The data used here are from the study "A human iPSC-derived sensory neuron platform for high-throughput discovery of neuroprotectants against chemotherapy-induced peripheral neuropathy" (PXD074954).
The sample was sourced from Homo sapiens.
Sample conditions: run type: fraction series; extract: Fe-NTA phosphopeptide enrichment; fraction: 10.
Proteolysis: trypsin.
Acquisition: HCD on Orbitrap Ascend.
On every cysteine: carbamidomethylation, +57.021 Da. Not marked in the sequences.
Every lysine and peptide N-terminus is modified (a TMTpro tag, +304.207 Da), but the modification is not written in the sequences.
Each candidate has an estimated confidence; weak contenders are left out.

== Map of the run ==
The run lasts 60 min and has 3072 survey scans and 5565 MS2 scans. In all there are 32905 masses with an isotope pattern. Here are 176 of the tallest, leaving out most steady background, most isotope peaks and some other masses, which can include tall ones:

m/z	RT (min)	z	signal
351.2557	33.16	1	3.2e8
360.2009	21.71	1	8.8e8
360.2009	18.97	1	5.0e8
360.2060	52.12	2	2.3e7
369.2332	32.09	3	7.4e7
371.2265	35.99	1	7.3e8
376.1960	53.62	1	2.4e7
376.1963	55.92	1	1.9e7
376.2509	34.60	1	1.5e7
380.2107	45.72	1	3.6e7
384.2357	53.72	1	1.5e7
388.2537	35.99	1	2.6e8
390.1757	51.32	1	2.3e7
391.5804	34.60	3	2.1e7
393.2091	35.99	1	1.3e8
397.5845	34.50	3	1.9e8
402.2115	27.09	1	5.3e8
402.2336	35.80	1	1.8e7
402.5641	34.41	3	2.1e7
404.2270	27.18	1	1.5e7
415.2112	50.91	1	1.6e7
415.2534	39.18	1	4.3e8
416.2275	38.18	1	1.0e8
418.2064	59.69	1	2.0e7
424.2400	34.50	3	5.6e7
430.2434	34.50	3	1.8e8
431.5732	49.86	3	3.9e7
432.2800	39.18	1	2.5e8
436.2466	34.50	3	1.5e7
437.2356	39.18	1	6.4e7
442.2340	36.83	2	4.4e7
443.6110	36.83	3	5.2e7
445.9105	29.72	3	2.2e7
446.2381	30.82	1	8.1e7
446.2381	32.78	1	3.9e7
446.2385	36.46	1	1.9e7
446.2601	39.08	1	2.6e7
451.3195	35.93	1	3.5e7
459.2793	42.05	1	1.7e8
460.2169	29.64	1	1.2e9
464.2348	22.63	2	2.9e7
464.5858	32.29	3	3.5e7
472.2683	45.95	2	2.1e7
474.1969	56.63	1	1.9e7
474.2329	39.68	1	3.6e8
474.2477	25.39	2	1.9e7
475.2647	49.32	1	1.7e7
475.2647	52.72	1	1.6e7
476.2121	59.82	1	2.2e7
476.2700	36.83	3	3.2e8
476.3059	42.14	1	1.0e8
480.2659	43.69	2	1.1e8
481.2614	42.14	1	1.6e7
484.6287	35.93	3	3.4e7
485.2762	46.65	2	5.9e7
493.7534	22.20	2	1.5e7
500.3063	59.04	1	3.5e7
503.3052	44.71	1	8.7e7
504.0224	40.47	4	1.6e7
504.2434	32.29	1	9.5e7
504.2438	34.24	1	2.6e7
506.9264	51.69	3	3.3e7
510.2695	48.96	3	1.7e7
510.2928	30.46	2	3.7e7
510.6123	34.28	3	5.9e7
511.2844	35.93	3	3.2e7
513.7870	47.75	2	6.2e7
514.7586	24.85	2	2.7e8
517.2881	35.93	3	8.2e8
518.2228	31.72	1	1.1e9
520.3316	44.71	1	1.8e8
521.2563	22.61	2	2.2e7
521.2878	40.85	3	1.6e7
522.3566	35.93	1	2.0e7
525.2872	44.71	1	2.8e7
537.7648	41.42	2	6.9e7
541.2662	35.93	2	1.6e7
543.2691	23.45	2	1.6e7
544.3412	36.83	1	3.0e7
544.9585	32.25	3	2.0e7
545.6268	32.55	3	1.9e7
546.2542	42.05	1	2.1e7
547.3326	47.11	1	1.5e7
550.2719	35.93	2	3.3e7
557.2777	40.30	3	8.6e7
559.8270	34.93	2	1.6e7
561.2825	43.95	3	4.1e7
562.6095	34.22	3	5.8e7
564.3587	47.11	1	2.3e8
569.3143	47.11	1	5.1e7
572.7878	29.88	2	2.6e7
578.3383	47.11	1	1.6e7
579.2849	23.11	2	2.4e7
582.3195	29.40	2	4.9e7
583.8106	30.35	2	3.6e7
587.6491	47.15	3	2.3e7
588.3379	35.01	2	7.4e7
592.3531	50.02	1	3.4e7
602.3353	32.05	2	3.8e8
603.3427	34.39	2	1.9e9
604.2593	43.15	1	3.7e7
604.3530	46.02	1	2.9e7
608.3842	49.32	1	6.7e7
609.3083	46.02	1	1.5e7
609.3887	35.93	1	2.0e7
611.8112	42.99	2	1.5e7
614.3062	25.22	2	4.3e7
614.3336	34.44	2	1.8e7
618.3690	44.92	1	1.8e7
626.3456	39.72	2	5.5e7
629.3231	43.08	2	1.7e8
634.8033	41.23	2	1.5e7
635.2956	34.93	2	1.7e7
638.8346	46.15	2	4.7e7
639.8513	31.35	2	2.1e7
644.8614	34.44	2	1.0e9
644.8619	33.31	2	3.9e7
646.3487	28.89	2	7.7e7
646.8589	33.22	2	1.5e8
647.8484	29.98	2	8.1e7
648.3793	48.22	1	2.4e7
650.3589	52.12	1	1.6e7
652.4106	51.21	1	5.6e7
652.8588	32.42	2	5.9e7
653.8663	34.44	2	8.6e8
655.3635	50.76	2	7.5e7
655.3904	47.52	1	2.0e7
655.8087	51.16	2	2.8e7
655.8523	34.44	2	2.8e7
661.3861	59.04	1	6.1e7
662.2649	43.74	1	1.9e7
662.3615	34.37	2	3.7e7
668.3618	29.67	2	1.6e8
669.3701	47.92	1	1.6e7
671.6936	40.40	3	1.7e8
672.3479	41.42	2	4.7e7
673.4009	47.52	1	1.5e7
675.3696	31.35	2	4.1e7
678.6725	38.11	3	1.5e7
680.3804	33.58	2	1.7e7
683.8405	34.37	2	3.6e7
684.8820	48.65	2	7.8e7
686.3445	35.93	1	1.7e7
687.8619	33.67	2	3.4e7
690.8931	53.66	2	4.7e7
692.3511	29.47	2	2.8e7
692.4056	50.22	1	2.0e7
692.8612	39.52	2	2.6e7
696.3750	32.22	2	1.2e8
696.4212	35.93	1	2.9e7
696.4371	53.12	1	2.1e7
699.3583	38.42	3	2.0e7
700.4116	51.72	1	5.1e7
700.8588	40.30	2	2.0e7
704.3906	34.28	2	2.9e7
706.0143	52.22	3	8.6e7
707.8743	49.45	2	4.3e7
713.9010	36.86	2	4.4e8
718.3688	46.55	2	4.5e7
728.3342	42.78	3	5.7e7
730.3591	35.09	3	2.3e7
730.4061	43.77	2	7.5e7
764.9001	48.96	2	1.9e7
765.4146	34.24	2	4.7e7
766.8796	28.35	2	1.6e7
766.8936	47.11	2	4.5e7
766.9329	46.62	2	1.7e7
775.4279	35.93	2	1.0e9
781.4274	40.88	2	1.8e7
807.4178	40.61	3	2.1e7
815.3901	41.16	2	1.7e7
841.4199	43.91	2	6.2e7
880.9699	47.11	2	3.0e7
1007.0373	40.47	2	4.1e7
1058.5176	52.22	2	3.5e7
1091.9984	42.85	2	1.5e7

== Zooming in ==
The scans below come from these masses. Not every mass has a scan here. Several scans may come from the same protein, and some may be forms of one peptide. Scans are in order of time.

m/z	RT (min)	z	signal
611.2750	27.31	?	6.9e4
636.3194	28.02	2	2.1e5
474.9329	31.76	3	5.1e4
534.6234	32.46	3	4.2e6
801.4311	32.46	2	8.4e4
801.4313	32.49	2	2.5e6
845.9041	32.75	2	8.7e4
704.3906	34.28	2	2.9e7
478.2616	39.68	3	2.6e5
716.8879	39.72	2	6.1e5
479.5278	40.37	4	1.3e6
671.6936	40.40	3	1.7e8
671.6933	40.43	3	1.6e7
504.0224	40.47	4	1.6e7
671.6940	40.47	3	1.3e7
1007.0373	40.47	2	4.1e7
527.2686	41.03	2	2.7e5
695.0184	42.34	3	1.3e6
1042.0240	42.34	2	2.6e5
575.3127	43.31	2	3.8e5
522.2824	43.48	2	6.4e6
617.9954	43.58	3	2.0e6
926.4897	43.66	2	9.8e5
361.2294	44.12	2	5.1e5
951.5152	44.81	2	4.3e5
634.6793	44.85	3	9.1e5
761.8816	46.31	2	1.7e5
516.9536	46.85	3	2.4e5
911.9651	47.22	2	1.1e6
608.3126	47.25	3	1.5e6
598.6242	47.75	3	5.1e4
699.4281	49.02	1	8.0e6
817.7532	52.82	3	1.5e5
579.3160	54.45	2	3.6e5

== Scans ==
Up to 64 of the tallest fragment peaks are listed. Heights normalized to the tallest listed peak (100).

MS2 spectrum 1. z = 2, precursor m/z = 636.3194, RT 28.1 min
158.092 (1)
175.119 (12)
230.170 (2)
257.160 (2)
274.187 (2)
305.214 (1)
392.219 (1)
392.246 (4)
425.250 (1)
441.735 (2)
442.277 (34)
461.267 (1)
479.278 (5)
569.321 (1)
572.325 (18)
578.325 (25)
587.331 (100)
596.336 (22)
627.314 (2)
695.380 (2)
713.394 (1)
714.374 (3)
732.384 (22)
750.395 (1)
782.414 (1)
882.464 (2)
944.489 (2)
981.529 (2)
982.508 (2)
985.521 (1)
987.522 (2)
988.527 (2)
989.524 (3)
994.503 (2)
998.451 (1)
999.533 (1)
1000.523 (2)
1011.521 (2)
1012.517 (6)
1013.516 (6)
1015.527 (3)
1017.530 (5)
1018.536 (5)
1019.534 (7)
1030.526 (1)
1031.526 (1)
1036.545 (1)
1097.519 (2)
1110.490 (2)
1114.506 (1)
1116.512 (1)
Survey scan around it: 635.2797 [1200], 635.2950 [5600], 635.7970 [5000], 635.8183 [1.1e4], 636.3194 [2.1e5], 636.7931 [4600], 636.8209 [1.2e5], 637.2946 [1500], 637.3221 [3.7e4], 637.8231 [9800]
Peak labels:
ion	m/z
y1	175.119
y2	274.187
y4	442.277
b1	392.246
b2	479.278
b7	998.451
b8	1097.519
y1-NH3	158.092
y2-NH3	257.160
y4-NH3	425.250
y7-H3PO4	695.380
y8-H3PO4	782.414
b2-H2O	461.267
b5-H3PO4	732.384
b8-H3PO4	999.533
precursor-H3PO4^2	587.331
precursor-H2O^2	627.314
tag ion	305.214
Ranked matches:
1. SSPSS(ph)PAVR - 80%
2. SS(ph)PSSPAVR - 10%
3. SSPS(ph)SPAVR - 5%
The peaks do not settle the modification site.
Source protein: Trafficking protein particle complex subunit 14 (TRAPPC14, Q8WVR3)

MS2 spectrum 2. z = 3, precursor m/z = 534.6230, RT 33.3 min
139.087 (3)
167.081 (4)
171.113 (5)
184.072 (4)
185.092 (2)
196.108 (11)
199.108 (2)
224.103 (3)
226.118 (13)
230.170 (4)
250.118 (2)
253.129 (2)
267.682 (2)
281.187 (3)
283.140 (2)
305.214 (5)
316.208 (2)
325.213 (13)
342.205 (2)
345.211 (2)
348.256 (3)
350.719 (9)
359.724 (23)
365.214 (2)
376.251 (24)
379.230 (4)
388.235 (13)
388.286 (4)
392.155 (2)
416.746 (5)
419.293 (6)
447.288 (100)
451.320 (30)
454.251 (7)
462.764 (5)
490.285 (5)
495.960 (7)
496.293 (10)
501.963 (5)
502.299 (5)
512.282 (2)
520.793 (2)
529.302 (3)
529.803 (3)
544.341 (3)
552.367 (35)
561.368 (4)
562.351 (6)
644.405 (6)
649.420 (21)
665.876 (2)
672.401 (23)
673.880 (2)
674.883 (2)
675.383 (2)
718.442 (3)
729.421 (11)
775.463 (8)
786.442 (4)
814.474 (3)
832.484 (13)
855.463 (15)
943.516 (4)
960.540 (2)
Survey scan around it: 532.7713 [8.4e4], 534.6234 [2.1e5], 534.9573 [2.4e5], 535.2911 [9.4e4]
Peak labels:
ion	m/z
y1	451.320
y2	552.367
y3	649.420
y3^2	325.213
b1	376.251
b2	447.288
b3	544.341
b4	672.401
b5	729.421
b6	786.442
y2-H2O^2	267.682
y3-H2O^2	316.208
y4-H3PO4	718.442
y4-H3PO4^2	359.724
y5-H3PO4	775.463
y5-H3PO4^2	388.235
y6-H3PO4	832.484
y6-H3PO4^2	416.746
y7-H3PO4	960.540
y8-H3PO4^2	529.302
b7-H3PO4	855.463
a1	348.256
a2	419.293
a4	644.405
precursor-H3PO4^3	501.963
int(PT-CO)	171.113
int(PT)	199.108
int(PQ)	226.118
int(PQG)	283.140
tag ion	305.214
precursor-H3PO4^3 13C	502.299
y8-H3PO4^2 13C	529.803
Ranked matches:
1. AAPQGGS(ph)PTK - 99%
Source protein: Catenin delta-2 (CTNND2, Q9UQB3)

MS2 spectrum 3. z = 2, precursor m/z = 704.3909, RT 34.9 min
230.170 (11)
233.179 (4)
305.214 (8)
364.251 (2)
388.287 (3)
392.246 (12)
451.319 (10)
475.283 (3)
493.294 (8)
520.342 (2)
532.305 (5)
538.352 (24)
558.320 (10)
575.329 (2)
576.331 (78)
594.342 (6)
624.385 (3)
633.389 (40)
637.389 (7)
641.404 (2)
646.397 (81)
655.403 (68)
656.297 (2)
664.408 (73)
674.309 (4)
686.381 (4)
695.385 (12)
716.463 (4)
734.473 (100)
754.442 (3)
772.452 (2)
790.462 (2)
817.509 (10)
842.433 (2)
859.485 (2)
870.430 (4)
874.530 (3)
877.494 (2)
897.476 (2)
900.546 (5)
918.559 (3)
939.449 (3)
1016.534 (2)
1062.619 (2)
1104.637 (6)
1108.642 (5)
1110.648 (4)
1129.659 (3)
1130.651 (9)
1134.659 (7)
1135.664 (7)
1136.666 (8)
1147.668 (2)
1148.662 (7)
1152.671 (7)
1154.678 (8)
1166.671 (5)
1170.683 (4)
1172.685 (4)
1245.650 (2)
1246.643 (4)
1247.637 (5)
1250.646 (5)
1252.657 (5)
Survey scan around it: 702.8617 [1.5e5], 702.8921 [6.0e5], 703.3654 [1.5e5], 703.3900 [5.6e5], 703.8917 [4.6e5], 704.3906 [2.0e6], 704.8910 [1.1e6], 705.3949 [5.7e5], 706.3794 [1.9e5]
Peak labels:
ion	m/z
y1	451.319
y2	538.352
y4	734.473
y6	1016.534
b1	392.246
b2	493.294
b3	674.309
b5	870.430
y2-H2O	520.342
y4-H2O	716.463
y5-H3PO4	817.509
y5-H2O	897.476
y6-H3PO4	918.559
b2-H2O	475.283
b3-H3PO4	576.331
b3-H2O	656.297
b5-H3PO4	772.452
b6-H3PO4	859.485
b6-H2O	939.449
a1	364.251
a5	842.433
precursor-H3PO4^2	655.403
precursor-H2O^2	695.385
tag ion	305.214
Ranked matches:
1. STT(ph)PVSK - 99%
Source protein: Transducin-like enhancer protein 4 (TLE4, Q04727) (or a close relative)

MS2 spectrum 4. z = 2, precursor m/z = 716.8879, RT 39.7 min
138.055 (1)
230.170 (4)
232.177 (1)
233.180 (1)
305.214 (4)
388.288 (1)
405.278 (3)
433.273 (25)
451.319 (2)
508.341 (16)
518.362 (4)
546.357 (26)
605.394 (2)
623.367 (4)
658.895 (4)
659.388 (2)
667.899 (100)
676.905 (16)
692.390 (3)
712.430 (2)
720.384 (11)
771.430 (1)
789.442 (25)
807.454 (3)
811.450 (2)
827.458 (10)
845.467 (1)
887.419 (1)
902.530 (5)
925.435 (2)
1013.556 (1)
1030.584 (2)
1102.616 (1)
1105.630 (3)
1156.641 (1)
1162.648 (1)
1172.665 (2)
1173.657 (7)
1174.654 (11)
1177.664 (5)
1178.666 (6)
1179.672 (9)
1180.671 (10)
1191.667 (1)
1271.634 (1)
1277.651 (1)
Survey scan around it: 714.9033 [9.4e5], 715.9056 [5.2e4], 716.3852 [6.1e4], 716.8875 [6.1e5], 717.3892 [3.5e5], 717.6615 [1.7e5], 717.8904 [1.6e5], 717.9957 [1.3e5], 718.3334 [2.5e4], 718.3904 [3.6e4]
Peak labels:
ion	m/z
y1	451.319
y2	508.341
y3	623.367
y5	887.419
b1	433.273
b2	546.357
b5	925.435
y4-H3PO4	692.390
y5-H3PO4	789.442
y6-H3PO4	902.530
b4-H3PO4	712.430
b5-H3PO4	827.458
a1	405.278
a2	518.362
precursor-H3PO4^2	667.899
tag ion	305.214
Ranked matches:
1. QLPS(ph)DGK - 99%
Source protein: ATP-binding cassette sub-family C member 4 (ABCC4, O15439)

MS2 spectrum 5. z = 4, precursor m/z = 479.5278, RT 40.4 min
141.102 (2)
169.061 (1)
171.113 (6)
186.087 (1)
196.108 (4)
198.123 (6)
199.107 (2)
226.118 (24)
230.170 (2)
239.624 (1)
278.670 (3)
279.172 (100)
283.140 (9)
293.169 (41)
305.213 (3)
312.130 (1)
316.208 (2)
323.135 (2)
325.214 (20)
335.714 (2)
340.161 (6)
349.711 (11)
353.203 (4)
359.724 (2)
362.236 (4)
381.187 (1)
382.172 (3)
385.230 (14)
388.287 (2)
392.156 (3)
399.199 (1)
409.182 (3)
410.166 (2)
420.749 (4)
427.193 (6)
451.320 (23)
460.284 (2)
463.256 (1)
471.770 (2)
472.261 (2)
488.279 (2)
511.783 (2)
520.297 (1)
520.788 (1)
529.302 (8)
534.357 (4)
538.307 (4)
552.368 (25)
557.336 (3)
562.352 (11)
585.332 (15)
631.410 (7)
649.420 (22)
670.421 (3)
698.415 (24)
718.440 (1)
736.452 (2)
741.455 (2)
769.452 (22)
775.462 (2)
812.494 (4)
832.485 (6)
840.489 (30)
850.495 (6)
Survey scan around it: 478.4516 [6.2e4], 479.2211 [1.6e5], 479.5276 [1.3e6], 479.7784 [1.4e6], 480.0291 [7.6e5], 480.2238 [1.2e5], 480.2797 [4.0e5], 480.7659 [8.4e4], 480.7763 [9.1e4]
Compared with scan 2, this peptide measures about 313.23 Da heavier. The peaks in common include scan 2's y1, y2, y3 and y3^2.
Peak labels:
ion	m/z
y1	451.320
y2	552.368
y3	649.420
y3^2	325.214
y4	736.452
y6	850.495
y8^2	538.307
b1	362.236
b3	488.279
b4	585.332
b5	698.415
b6	769.452
b7	840.489
y2-H2O	534.357
y3-H2O	631.410
y3-H2O^2	316.208
y4-H2O	718.440
y4-H2O^2	359.724
y5-H2O	775.462
y6-H2O	832.485
y8-H2O^2	529.302
a3	460.284
a4	557.336
a5	670.421
a6	741.455
a7	812.494
int(PT-CO)	171.113
int(QG)	186.087
int(PQ-CO)	198.123
int(PT)	199.107
int(PQ)	226.118
int(PQG)	283.140
int(PQGG)	340.161
int(PQGGS)	427.193
tag ion	305.213
Ranked matches:
1. GGS(-h2o)PLAAPQGGSPTK - 85%
Source protein: Catenin delta-2 (CTNND2, Q9UQB3)

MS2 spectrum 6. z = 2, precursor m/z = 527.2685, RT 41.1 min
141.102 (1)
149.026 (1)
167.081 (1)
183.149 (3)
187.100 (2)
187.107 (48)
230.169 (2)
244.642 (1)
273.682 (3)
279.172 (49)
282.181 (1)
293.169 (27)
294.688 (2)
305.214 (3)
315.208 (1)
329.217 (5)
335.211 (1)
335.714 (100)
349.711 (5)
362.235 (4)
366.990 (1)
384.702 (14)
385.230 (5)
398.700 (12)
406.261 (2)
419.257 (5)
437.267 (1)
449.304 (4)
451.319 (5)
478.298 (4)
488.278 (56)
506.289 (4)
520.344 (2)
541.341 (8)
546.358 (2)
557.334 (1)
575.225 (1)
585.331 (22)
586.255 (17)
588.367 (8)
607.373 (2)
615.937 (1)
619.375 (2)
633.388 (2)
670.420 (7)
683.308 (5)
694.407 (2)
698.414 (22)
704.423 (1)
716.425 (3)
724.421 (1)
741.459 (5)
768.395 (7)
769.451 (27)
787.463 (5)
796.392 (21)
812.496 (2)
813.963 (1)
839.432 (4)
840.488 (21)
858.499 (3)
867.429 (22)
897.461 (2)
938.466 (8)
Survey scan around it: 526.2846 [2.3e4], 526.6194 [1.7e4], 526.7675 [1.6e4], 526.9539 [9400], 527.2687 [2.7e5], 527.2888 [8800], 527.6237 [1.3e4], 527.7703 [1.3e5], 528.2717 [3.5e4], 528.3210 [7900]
Peak labels:
ion	m/z
y2	187.107
b1	362.235
b2	419.257
b3	586.255
b4	683.308
b5	796.392
b6	867.429
b7	938.466
b3-H3PO4	488.278
b4-H3PO4	585.331
b5-H3PO4	698.414
b6-H3PO4	769.451
b7-H3PO4	840.488
a5	768.395
a6	839.432
int(PLA)	282.181
tag ion	305.214
Ranked matches:
1. GGS(ph)PLAAP - 99%
Source protein: Catenin delta-2 (CTNND2, Q9UQB3)

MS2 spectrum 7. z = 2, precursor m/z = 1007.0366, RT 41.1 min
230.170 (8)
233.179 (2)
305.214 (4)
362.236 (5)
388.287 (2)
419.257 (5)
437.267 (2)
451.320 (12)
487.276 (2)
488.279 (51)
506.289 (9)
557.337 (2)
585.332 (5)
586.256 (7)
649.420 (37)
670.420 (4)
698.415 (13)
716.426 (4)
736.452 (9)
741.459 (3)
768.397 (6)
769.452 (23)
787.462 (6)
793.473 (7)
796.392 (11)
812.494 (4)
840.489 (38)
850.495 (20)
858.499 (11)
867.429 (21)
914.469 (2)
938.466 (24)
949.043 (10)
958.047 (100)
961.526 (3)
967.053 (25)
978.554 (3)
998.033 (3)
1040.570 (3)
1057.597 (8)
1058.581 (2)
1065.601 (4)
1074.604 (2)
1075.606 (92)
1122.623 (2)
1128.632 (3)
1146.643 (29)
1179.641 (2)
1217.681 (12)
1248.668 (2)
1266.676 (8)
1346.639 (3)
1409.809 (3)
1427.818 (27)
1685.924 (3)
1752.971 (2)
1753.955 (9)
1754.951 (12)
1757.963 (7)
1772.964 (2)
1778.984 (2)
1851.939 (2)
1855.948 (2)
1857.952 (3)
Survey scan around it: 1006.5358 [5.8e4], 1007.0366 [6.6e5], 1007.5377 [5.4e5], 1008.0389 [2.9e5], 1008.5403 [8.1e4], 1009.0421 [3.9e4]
Compared with scan 6, this peptide measures about 959.54 Da heavier. The peaks in common include that scan's b1, b2, b3, b5, b6 and b7. Shifted by that mass: that scan's y2 to 1146.643 (y9 here).
Peak labels:
ion	m/z
y1	451.320
y3	649.420
y4	736.452
y5	793.473
y6	850.495
y7	978.554
y8	1075.606
y9	1146.643
y10	1217.681
y12	1427.818
b1	362.236
b2	419.257
b3	586.256
b5	796.392
b6	867.429
b7	938.466
y7-NH3	961.526
y8-H2O	1057.597
y8-NH3	1058.581
y9-H2O	1128.632
y12-H2O	1409.809
b3-H3PO4	488.279
b4-H3PO4	585.332
b5-H3PO4	698.415
b6-H3PO4	769.452
b7-H3PO4	840.489
b9-H3PO4	1065.601
b10-H3PO4	1122.623
b11-H3PO4	1179.641
b12-H3PO4	1266.676
b12-H2O	1346.639
a5	768.397
precursor-H3PO4^2	958.047
precursor-H2O^2	998.033
tag ion	305.214
Ranked matches:
1. GGS(ph)PLAAPQGGSPTK - 99%
Source protein: Catenin delta-2 (CTNND2, Q9UQB3)

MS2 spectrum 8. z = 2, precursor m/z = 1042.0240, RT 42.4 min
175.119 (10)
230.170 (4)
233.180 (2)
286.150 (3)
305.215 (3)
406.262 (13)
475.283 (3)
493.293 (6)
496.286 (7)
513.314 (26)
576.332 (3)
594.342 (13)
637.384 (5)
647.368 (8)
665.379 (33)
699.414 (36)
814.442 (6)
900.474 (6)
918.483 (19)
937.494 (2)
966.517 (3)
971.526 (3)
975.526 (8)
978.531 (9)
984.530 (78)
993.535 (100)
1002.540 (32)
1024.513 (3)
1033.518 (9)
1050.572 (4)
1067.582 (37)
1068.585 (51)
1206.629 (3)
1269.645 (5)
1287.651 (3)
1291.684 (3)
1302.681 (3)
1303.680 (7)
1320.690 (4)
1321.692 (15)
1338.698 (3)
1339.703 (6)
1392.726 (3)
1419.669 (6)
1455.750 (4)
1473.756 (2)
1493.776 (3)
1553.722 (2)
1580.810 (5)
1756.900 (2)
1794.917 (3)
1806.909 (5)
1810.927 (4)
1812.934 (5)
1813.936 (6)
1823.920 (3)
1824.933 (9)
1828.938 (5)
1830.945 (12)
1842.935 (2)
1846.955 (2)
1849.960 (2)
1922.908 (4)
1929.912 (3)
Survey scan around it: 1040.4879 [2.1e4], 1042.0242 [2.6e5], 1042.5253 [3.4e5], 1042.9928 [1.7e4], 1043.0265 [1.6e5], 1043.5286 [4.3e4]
Peak labels:
ion	m/z
y1	175.119
y4	513.314
y6	699.414
y7	814.442
y10	1067.582
b1	406.262
b2	493.293
b3	594.342
b4	665.379
y2-NH3	286.150
y4-NH3	496.286
y13-H3PO4	1320.690
b2-H2O	475.283
b3-H2O	576.332
b4-H2O	647.368
b7-H3PO4	918.483
a4	637.384
precursor-NH3^2	1033.518
tag ion	305.215
Ranked matches:
1. TSTAPSS(ph)PGVDSVPLQR - 85%
2. TSTAPS(ph)SPGVDSVPLQR - 15%
The peaks do not settle the modification site.
Source protein: Catenin delta-2 (CTNND2, Q9UQB3)

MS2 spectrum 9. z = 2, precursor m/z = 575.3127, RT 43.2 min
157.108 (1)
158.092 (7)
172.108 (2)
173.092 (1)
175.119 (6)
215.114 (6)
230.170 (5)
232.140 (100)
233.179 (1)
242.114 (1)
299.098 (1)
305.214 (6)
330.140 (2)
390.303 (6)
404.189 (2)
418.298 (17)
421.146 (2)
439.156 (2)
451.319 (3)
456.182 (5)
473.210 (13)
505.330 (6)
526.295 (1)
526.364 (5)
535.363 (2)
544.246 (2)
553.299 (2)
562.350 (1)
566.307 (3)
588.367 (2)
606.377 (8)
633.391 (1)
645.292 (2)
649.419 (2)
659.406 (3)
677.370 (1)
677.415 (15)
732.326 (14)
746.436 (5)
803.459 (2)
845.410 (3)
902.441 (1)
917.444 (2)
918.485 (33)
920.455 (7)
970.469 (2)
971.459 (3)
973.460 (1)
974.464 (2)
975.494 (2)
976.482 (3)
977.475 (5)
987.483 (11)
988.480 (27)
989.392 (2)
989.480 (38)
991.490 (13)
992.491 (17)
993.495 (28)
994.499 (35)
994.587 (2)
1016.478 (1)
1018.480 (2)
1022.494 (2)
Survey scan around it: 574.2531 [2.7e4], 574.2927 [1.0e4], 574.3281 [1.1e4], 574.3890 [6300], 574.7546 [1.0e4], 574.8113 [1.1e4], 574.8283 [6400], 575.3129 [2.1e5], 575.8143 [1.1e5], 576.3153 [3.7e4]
Peak labels:
ion	m/z
y1	175.119
y2	232.140
y4	404.189
y5	473.210
y6	544.246
y7	645.292
y8	732.326
b1	418.298
b2	505.330
b3	606.377
b4	677.415
b5	746.436
b6	803.459
b7	918.485
y1-H2O	157.108
y1-NH3	158.092
y2-NH3	215.114
y3-NH3	330.140
y5-NH3	456.182
b3-H2O	588.367
b4-H2O	659.406
a1	390.303
a4	649.419
precursor-H2O^2	566.307
int(TA)	173.092
int(TAS(-h2o))	242.114
int(S(-h2o)GDG)	299.098
tag ion	305.214
Ranked matches:
1. ISTAS(-h2o)GDGR - 90%
Source protein: Guanine nucleotide-binding protein G(s) subunit alpha isoforms short (GNAS, P63092)

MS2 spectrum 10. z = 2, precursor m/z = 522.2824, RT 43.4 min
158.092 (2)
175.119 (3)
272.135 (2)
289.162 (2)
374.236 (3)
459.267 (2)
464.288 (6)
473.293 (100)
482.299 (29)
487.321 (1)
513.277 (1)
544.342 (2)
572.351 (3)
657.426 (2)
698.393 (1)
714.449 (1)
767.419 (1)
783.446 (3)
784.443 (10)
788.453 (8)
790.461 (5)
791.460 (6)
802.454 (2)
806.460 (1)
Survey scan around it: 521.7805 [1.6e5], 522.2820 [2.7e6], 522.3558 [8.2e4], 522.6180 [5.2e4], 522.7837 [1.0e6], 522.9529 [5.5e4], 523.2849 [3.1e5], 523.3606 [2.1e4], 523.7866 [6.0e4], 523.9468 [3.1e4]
Peak labels:
ion	m/z
y1	175.119
y3	289.162
y5	459.267
y6	572.351
y1-NH3	158.092
y3-NH3	272.135
b2-H3PO4	487.321
b3-H3PO4	544.342
b4-H3PO4	657.426
b5-H3PO4	714.449
precursor-H3PO4^2	473.293
precursor-H2O^2	513.277
Ranked matches:
1. S(ph)LGLGGR - 99%
Source protein: Microtubule-associated protein 2 (MAP2, P11137)

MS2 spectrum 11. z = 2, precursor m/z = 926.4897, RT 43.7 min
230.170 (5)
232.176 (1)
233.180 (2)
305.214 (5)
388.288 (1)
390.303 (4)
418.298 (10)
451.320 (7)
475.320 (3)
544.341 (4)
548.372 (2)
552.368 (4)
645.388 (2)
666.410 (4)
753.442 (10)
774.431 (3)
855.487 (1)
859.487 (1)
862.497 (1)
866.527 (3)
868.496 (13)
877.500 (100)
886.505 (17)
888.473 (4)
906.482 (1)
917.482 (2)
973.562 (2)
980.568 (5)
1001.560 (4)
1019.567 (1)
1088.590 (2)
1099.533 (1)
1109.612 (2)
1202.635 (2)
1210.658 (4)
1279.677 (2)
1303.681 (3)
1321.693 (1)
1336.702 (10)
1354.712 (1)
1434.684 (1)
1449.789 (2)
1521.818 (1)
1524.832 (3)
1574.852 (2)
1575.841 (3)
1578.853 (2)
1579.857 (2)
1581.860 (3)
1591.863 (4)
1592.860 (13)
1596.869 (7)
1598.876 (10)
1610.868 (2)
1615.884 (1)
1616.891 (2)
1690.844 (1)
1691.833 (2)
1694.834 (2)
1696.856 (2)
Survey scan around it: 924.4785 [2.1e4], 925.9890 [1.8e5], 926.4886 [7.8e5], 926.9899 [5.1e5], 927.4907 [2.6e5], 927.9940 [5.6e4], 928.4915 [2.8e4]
Peak labels:
ion	m/z
y1	451.320
y2	552.368
y3	666.410
y4	753.442
y5	866.527
y6	980.568
y7	1109.612
y8	1210.658
y10	1434.684
b1	418.298
b2	475.320
b7	1099.533
y9-H3PO4	1279.677
y10-H3PO4	1336.702
b3-H3PO4	544.341
b4-H3PO4	645.388
b5-H3PO4	774.431
b6-H3PO4	888.473
b7-H3PO4	1001.560
b8-H3PO4	1088.590
b9-H3PO4	1202.635
b10-H3PO4	1303.681
a1	390.303
precursor-H3PO4^2	877.500
precursor-H2O^2	917.482
tag ion	305.214
Ranked matches:
1. IGS(ph)TENISNTK - 99%
Source protein: E3 ubiquitin-protein ligase RBBP6 (RBBP6, Q7Z6E9)

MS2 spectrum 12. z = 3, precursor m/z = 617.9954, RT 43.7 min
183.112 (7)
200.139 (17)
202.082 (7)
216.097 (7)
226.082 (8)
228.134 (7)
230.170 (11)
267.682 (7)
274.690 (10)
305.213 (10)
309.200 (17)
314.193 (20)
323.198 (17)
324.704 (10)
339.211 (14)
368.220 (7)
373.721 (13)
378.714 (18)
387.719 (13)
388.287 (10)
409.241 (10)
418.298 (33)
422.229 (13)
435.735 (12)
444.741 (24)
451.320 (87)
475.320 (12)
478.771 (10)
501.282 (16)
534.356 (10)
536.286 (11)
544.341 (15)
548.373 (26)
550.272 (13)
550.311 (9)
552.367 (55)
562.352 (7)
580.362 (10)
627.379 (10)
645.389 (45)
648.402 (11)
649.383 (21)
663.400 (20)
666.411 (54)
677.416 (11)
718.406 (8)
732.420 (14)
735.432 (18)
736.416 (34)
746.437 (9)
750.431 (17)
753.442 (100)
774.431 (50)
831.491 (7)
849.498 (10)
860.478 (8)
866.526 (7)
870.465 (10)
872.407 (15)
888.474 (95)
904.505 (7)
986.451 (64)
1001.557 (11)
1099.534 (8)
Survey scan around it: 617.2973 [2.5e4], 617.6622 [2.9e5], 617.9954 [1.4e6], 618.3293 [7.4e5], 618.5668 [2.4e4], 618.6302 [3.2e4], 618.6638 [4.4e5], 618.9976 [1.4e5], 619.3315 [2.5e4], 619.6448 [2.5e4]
Same neutral mass as scan 11, in a different charge state and at about the same time. A modification may sit on another residue here, which would move the fragments between the two sites. Recurring here: scan 11's b1, b2, b7, y1, y2, y3, y4 and y5.
Peak labels:
ion	m/z
y1	451.320
y2	552.367
y3	666.411
y4	753.442
y5	866.526
b1	418.298
b2	475.320
b3	562.352
b5	872.407
b6	986.451
b7	1099.534
y2-H2O^2	267.682
y3-H2O	648.402
y3-NH3	649.383
y3-H2O^2	324.704
y4-H2O	735.432
y4-NH3	736.416
y4-H2O^2	368.220
y5-NH3	849.498
b3-H2O	544.341
b4-H3PO4	645.389
b5-H3PO4	774.431
b6-H3PO4	888.474
b7-H3PO4	1001.557
a3	534.356
int(NI-CO)	200.139
int(SN)	202.082
int(NT)	216.097
int(NI)	228.134
tag ion	305.213
Ranked matches:
1. IGST(ph)ENISNTK - 75%
2. IGS(ph)TENISNTK - 25%
The peaks do not settle the modification site.
Source protein: E3 ubiquitin-protein ligase RBBP6 (RBBP6, Q7Z6E9)

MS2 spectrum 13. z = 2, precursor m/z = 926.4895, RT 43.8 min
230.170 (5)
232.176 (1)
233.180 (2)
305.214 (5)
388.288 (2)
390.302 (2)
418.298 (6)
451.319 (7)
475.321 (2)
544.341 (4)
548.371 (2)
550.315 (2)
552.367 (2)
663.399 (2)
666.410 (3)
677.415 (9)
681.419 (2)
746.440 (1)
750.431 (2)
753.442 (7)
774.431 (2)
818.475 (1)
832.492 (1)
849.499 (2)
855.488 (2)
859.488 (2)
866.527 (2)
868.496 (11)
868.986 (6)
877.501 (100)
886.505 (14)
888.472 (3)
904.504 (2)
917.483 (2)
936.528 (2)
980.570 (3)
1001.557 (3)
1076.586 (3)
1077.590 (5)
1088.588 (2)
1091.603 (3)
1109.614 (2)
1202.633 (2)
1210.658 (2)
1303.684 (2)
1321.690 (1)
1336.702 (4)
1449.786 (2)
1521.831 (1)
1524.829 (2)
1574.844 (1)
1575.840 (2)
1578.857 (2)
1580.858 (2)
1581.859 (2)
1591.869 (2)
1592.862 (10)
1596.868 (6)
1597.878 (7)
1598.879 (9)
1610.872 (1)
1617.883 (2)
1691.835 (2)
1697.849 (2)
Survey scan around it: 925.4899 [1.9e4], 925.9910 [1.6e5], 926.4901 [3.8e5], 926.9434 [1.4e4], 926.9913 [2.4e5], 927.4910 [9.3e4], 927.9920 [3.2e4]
Same precursor as scan 11 and at about the same time. Shared peaks include scan 11's y1, y2, y3, y4, y5, y6, y7 and y8.
Peak labels:
ion	m/z
y1	451.319
y2	552.367
y3	666.410
y4	753.442
y5	866.527
y6	980.570
y7	1109.614
y8	1210.658
b1	418.298
b2	475.321
y5-NH3	849.499
y7-H2O	1091.603
y10-H3PO4	1336.702
b3-H3PO4	544.341
b5-H3PO4	774.431
b6-H3PO4	888.472
b7-H3PO4	1001.557
b8-H3PO4	1088.588
b9-H3PO4	1202.633
b10-H3PO4	1303.684
a1	390.302
precursor-H3PO4^2	877.501
precursor-H2O^2	917.483
tag ion	305.214
Ranked matches:
1. IGS(ph)TENISNTK - 98%
Source protein: E3 ubiquitin-protein ligase RBBP6 (RBBP6, Q7Z6E9)

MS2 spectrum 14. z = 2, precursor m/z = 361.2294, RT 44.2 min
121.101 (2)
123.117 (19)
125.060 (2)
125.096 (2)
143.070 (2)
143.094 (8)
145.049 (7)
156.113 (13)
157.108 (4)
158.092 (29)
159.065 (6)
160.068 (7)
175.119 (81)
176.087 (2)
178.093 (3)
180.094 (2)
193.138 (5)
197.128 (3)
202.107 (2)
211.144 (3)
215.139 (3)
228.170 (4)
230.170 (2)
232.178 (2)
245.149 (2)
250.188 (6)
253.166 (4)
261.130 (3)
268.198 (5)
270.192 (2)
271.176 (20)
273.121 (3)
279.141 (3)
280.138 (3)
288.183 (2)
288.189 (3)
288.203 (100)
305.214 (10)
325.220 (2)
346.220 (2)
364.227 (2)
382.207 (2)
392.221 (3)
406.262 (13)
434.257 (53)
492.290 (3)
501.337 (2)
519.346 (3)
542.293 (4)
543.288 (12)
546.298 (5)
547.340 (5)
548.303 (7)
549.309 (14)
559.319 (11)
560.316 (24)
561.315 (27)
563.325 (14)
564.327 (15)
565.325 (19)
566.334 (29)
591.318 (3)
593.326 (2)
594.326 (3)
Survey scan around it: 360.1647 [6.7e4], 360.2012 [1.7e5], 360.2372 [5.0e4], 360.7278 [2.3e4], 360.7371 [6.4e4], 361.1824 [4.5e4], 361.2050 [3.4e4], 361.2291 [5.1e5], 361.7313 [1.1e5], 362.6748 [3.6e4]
Peak labels: nothing assigned
Ranked matches: not identified

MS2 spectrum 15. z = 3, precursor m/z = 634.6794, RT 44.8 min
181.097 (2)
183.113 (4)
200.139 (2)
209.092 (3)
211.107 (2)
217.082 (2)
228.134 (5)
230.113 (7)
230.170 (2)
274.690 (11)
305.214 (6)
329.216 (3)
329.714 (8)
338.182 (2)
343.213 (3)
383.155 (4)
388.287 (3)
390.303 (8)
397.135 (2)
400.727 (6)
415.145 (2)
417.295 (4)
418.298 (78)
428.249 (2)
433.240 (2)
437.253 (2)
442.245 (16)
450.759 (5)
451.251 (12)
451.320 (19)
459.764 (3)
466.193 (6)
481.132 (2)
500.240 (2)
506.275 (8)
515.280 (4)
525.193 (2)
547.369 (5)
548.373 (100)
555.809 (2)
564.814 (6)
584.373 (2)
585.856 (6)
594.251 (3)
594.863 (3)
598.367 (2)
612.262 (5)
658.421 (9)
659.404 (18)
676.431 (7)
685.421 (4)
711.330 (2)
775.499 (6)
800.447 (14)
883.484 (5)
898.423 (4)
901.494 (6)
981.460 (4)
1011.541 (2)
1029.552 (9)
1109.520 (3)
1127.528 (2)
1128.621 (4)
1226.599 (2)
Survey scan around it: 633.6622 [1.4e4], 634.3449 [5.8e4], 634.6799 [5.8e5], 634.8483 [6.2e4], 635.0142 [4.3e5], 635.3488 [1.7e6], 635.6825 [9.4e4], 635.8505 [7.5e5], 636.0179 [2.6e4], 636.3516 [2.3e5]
Peak labels:
ion	m/z
y1	451.320
y2	548.373
y2^2	274.690
y3	676.431
y4	775.499
b1	418.298
b5	898.423
b7	1127.528
b8	1226.599
y3-H2O	658.421
y3-NH3	659.404
b3-H3PO4	584.373
b4-H3PO4	685.421
b5-H3PO4	800.447
b6-H3PO4	901.494
b6-H2O	981.460
b7-H3PO4	1029.552
b7-H2O	1109.520
b8-H3PO4	1128.621
a1	390.303
int(QV-CO)	200.139
int(TD)	217.082
int(QV)	228.134
int(TQ)	230.113
int(PS(ph)TD)	481.132
tag ion	305.214
Ranked matches:
1. IPS(ph)TDTQVQPK - 70%
2. IPST(ph)DTQVQPK - 30%
The peaks do not settle the modification site.
Source protein: Cip1-interacting zinc finger protein (CIZ1, Q9ULV3)

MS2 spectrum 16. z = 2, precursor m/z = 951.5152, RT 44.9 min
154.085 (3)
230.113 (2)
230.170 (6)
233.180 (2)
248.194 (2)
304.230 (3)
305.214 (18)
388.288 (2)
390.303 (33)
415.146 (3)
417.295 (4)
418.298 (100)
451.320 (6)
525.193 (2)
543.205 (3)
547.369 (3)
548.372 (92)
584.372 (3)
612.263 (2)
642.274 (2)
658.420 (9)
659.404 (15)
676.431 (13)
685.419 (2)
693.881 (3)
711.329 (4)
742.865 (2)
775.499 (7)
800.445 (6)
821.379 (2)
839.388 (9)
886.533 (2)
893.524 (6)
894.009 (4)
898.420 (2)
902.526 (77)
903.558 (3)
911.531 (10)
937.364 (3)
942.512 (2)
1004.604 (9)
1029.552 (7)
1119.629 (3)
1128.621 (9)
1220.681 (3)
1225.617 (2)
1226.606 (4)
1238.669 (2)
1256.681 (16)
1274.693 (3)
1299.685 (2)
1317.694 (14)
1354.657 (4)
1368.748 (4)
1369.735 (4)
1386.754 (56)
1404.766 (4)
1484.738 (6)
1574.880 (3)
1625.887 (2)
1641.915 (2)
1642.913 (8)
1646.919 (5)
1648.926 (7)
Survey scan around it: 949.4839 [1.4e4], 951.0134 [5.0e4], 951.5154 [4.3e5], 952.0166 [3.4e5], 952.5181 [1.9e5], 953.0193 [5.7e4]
Peak labels:
ion	m/z
y1	451.320
y2	548.372
y3	676.431
y4	775.499
y5	903.558
y6	1004.604
y7	1119.629
y8	1220.681
y10	1484.738
y10^2	742.865
b1	418.298
b5	898.420
b8	1226.606
b9	1354.657
y3-H2O	658.420
y3-NH3	659.404
y5-NH3	886.533
y10-H3PO4	1386.754
y10-H3PO4^2	693.881
b3-H3PO4	584.372
b4-H3PO4	685.419
b5-H3PO4	800.445
b7-H3PO4	1029.552
b8-H3PO4	1128.621
b9-H3PO4	1256.681
a1	390.303
precursor-H3PO4^2	902.526
precursor-H2O^2	942.512
int(TQ)	230.113
tag ion	305.214
Ranked matches:
1. IPS(ph)TDTQVQPK - 95%
Source protein: Cip1-interacting zinc finger protein (CIZ1, Q9ULV3)

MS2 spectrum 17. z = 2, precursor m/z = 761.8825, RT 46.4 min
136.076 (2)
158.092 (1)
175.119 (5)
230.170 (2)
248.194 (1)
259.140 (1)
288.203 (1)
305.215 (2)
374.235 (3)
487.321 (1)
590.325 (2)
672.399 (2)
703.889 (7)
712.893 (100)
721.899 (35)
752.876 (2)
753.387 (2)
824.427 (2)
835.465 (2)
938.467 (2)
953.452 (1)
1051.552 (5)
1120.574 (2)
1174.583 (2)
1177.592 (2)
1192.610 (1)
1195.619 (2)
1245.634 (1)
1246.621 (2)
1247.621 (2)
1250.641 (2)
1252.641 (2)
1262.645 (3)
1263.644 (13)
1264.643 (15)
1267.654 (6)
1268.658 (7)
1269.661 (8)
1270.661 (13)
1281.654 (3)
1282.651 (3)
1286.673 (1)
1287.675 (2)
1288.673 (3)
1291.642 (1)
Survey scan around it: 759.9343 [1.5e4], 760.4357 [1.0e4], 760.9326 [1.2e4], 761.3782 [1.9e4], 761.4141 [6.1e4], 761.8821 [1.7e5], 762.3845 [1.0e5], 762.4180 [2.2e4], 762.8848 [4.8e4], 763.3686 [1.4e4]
Peak labels:
ion	m/z
y1	175.119
y5	590.325
y6	753.387
y7	824.427
y8	938.467
y9	1051.552
y1-NH3	158.092
y2-NH3	259.140
b2-H3PO4	487.321
b4-H3PO4	672.399
b5-H3PO4	835.465
precursor-H3PO4^2	712.893
precursor-H2O^2	752.876
Imm-Y	136.076
tag ion	305.215
Ranked matches:
1. S(ph)LNAYNSLTR - 99%
Source protein: Semaphorin-6A (SEMA6A, Q9H2E6)

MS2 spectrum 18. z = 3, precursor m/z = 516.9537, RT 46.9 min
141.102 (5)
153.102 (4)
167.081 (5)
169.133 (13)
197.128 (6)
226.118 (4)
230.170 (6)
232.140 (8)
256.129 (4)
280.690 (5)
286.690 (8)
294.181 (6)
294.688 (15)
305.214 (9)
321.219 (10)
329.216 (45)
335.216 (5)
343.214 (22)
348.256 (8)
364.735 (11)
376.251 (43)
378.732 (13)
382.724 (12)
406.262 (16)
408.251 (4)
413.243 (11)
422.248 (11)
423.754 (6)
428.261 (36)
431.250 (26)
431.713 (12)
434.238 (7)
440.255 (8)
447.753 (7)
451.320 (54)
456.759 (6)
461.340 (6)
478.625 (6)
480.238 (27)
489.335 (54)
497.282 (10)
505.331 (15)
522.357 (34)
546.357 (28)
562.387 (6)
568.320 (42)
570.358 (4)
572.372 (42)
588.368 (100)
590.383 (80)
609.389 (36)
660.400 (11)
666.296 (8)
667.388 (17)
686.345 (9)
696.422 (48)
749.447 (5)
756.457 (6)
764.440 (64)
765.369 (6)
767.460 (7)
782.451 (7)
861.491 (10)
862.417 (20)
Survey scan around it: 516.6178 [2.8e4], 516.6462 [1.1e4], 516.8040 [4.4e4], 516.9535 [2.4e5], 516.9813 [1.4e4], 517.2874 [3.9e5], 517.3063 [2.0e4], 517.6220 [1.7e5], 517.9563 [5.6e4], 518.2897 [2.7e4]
Peak labels:
ion	m/z
y2	232.140
y4	428.261
y6	666.296
y7	765.369
y8	862.417
y8^2	431.713
y9^2	480.238
b1	376.251
b2	489.335
b3	590.383
y5-H3PO4	497.282
y6-H3PO4	568.320
y7-H3PO4	667.388
y8-H3PO4	764.440
y8-H3PO4^2	382.724
y9-H3PO4	861.491
y9-H3PO4^2	431.250
b3-H2O	572.372
a1	348.256
a2	461.340
a3	562.387
int(PV-CO)	169.133
int(PV)	197.128
int(PPV)	294.181
tag ion	305.214
Ranked matches:
1. AITPPVAS(ph)PVGR - 99%
Source protein: Trafficking protein particle complex subunit 14 (TRAPPC14, Q8WVR3)

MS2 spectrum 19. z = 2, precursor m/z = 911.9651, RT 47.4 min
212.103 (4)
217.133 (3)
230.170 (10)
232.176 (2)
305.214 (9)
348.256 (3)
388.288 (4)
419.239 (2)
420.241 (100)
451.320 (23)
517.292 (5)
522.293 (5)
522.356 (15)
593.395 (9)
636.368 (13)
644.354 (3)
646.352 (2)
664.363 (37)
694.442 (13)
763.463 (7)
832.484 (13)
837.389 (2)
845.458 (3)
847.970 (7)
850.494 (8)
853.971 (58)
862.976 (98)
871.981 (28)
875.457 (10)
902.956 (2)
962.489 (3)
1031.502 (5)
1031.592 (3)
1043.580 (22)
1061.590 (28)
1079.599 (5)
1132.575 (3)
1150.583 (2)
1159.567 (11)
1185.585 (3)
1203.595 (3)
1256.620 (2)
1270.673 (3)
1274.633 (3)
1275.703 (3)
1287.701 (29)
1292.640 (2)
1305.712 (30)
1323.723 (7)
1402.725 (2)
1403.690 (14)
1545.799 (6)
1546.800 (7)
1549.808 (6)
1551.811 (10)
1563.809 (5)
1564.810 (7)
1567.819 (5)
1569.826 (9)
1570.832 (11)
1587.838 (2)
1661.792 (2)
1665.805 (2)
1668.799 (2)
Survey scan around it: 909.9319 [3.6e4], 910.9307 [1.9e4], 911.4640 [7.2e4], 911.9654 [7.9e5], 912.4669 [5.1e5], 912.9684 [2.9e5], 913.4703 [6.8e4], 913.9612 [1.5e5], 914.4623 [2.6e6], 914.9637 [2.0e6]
Peak labels:
ion	m/z
y1	451.320
y2	522.356
y3	593.395
y4	694.442
y8	1159.567
y10	1403.690
b1	420.241
b2	517.292
b3	664.363
b5	875.457
b6	962.489
y5-H3PO4	763.463
y6-H3PO4	850.494
y8-H3PO4	1061.590
y10-H3PO4	1305.712
b3-H2O	646.352
b7-H3PO4	1031.502
b9-H3PO4	1203.595
b10-H3PO4	1274.633
a3	636.368
precursor-H3PO4^2	862.976
precursor-H2O^2	902.956
int(PN)	212.103
tag ion	305.214
Ranked matches:
1. DPFPNSS(ph)TAAK - 98%
Source protein: Disintegrin and metalloproteinase domain-containing protein 17 (ADAM17, P78536)

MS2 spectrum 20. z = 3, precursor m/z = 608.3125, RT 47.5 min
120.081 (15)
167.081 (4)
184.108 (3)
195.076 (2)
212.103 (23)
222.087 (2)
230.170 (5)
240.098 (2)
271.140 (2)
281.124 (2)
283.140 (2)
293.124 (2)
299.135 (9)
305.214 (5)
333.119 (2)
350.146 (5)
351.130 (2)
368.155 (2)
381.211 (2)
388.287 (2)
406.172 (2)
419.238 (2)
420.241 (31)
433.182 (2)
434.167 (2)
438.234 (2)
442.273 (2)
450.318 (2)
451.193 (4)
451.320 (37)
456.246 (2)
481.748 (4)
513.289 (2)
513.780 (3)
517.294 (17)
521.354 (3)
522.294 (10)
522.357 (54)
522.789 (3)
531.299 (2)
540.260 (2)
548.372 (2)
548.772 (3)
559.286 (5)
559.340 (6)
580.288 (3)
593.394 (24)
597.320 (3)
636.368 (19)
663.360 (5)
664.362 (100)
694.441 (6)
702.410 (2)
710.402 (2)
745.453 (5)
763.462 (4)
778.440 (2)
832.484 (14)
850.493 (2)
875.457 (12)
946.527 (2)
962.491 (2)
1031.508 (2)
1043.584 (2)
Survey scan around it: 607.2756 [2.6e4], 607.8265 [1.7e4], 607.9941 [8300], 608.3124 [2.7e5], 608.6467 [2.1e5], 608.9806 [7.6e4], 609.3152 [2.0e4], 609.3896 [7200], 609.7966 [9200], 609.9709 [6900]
Same neutral mass as scan 19, at another charge and at about the same time. Recurring here: that scan's b2, b3, b5, b6, y1, y2, y3 and y4.
Peak labels:
ion	m/z
y1	451.320
y2	522.357
y3	593.394
y4	694.441
y8^2	580.288
b1	420.241
b2	517.294
b3	664.362
b5	875.457
b6	962.491
y5-H3PO4	763.462
y6-H3PO4	850.493
y8-H3PO4^2	531.299
b7-H3PO4	1031.508
a3	636.368
int(PN-CO)	184.108
int(PN)	212.103
int(PNS-H2O)	281.124
int(PNS)	299.135
Imm-F	120.081
tag ion	305.214
Ranked matches:
1. DPFPNSS(ph)TAAK - 98%
Source protein: Disintegrin and metalloproteinase domain-containing protein 17 (ADAM17, P78536)

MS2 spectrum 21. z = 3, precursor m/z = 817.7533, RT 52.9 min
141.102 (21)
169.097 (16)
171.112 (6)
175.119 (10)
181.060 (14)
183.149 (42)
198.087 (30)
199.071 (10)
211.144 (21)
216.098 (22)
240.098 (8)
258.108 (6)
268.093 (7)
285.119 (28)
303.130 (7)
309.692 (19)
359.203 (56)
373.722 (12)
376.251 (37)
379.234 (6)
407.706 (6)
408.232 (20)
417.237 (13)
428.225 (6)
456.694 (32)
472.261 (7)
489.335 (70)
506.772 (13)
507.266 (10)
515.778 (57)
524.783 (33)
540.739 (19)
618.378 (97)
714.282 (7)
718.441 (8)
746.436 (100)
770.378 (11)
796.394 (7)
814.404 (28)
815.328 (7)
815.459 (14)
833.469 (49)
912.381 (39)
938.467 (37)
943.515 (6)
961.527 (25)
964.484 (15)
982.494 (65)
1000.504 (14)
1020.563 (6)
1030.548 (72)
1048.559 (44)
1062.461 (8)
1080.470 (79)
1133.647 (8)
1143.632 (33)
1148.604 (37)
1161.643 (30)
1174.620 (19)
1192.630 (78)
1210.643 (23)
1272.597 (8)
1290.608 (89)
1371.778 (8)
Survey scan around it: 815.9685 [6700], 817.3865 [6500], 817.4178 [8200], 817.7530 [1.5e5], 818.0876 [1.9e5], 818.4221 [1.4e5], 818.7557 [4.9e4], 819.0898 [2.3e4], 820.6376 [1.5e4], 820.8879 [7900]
Peak labels:
ion	m/z
y1	175.119
y3	359.203
y6	714.282
y7	815.328
y8	912.381
y8^2	456.694
y10	1080.470
y10^2	540.739
y12	1290.608
b1	376.251
b2	489.335
b3	618.378
b4	746.436
b5	833.469
b6	961.527
b7	1048.559
b8	1161.643
b10	1371.778
y4-H3PO4	428.225
y8-H3PO4	814.404
y8-H3PO4^2	407.706
y10-H3PO4	982.494
y10-H2O	1062.461
y12-H3PO4	1192.630
y12-H2O	1272.597
b5-H2O	815.459
b6-H2O	943.515
b7-H2O	1030.548
b8-H2O	1143.632
a4	718.441
a7	1020.563
a8	1133.647
int(PA-CO)	141.102
int(PA)	169.097
int(LP-CO)	183.149
int(QS-H2O)	198.087
int(LP)	211.144
int(QS)	216.098
int(EQ-H2O)	240.098
int(EQ)	258.108
int(SQS-H2O)	285.119
int(SQS)	303.130
int(PLPA)	379.234
Ranked matches:
1. ALEQSQSLPLPAPTSTS(ph)PSR - 95%
Source protein: Guanine nucleotide exchange factor DBS (MCF2L, O15068)

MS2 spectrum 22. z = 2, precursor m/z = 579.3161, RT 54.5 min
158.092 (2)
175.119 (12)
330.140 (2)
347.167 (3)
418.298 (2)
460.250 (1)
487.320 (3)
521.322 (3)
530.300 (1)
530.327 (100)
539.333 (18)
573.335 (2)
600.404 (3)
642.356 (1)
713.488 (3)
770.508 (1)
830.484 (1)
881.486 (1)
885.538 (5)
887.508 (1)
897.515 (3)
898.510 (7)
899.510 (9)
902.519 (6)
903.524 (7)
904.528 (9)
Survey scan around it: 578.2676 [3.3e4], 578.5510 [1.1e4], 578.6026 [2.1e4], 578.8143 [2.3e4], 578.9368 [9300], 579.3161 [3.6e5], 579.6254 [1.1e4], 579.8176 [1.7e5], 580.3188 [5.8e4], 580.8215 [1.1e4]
Peak labels:
ion	m/z
y1	175.119
y3	347.167
y4	460.250
y5	573.335
b1	418.298
y1-NH3	158.092
y3-NH3	330.140
y6-H3PO4	642.356
b2-H3PO4	487.320
b3-H3PO4	600.404
b4-H3PO4	713.488
b5-H3PO4	770.508
b6-H3PO4	885.538
precursor-H3PO4^2	530.327
Ranked matches:
1. LS(ph)LIGDR - 99%
Source protein: Protein furry homolog-like (FRYL, O94915)

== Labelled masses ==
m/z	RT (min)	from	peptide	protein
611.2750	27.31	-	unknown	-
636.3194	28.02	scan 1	SSPSS(ph)PAVR (site uncertain)	TRAPPC14
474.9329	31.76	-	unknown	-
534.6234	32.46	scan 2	AAPQGGS(ph)PTK	CTNND2
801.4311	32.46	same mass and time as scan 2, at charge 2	AAPQGGS(ph)PTK	CTNND2
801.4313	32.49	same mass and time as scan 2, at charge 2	AAPQGGS(ph)PTK	CTNND2
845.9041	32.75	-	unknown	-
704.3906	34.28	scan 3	STT(ph)PVSK	TLE4 (or a close relative)
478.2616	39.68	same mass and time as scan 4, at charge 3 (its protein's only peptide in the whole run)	QLPS(ph)DGK	ABCC4 (rests on one peptide)
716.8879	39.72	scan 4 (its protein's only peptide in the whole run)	QLPS(ph)DGK	ABCC4 (rests on one peptide)
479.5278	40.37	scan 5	GGS(-h2o)PLAAPQGGSPTK	CTNND2
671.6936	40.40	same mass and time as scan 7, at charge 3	GGS(ph)PLAAPQGGSPTK	CTNND2
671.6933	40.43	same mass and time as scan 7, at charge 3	GGS(ph)PLAAPQGGSPTK	CTNND2
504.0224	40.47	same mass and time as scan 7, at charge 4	GGS(ph)PLAAPQGGSPTK	CTNND2
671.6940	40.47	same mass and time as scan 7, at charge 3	GGS(ph)PLAAPQGGSPTK	CTNND2
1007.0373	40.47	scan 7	GGS(ph)PLAAPQGGSPTK	CTNND2
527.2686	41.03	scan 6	GGS(ph)PLAAP	CTNND2
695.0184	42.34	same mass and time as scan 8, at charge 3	TSTAPSS(ph)PGVDSVPLQR (site uncertain)	CTNND2
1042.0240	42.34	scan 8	TSTAPSS(ph)PGVDSVPLQR (site uncertain)	CTNND2
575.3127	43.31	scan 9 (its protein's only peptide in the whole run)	ISTAS(-h2o)GDGR	GNAS (rests on one peptide)
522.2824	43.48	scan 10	S(ph)LGLGGR	MAP2
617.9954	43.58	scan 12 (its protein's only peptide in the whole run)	IGST(ph)ENISNTK (site uncertain)	RBBP6 (rests on one peptide)
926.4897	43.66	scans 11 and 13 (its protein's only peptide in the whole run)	IGS(ph)TENISNTK	RBBP6 (rests on one peptide)
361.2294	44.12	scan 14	unknown	-
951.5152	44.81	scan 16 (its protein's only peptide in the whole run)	IPS(ph)TDTQVQPK	CIZ1 (rests on one peptide)
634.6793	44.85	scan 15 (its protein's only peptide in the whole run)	IPS(ph)TDTQVQPK (site uncertain)	CIZ1 (rests on one peptide)
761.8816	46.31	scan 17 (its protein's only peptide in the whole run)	S(ph)LNAYNSLTR	SEMA6A (rests on one peptide)
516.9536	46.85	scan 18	AITPPVAS(ph)PVGR	TRAPPC14
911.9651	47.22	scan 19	DPFPNSS(ph)TAAK	ADAM17
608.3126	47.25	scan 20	DPFPNSS(ph)TAAK	ADAM17
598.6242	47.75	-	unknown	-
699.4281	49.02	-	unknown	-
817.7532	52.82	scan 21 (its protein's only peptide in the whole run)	ALEQSQSLPLPAPTSTS(ph)PSR	MCF2L (rests on one peptide)
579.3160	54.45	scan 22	LS(ph)LIGDR	FRYL

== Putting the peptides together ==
- Scans 1 and 18: 2 peptides of Trafficking protein particle complex subunit 14 (TRAPPC14, Q8WVR3). These scans cover residues 494-502 and 539-550 of its 580 residues.
- Scans 2, 5, 6, 7 and 8: 4 peptides of Catenin delta-2 (CTNND2, Q9UQB3). These scans cover residues 265-279 and 455-471 of its 1225 residues.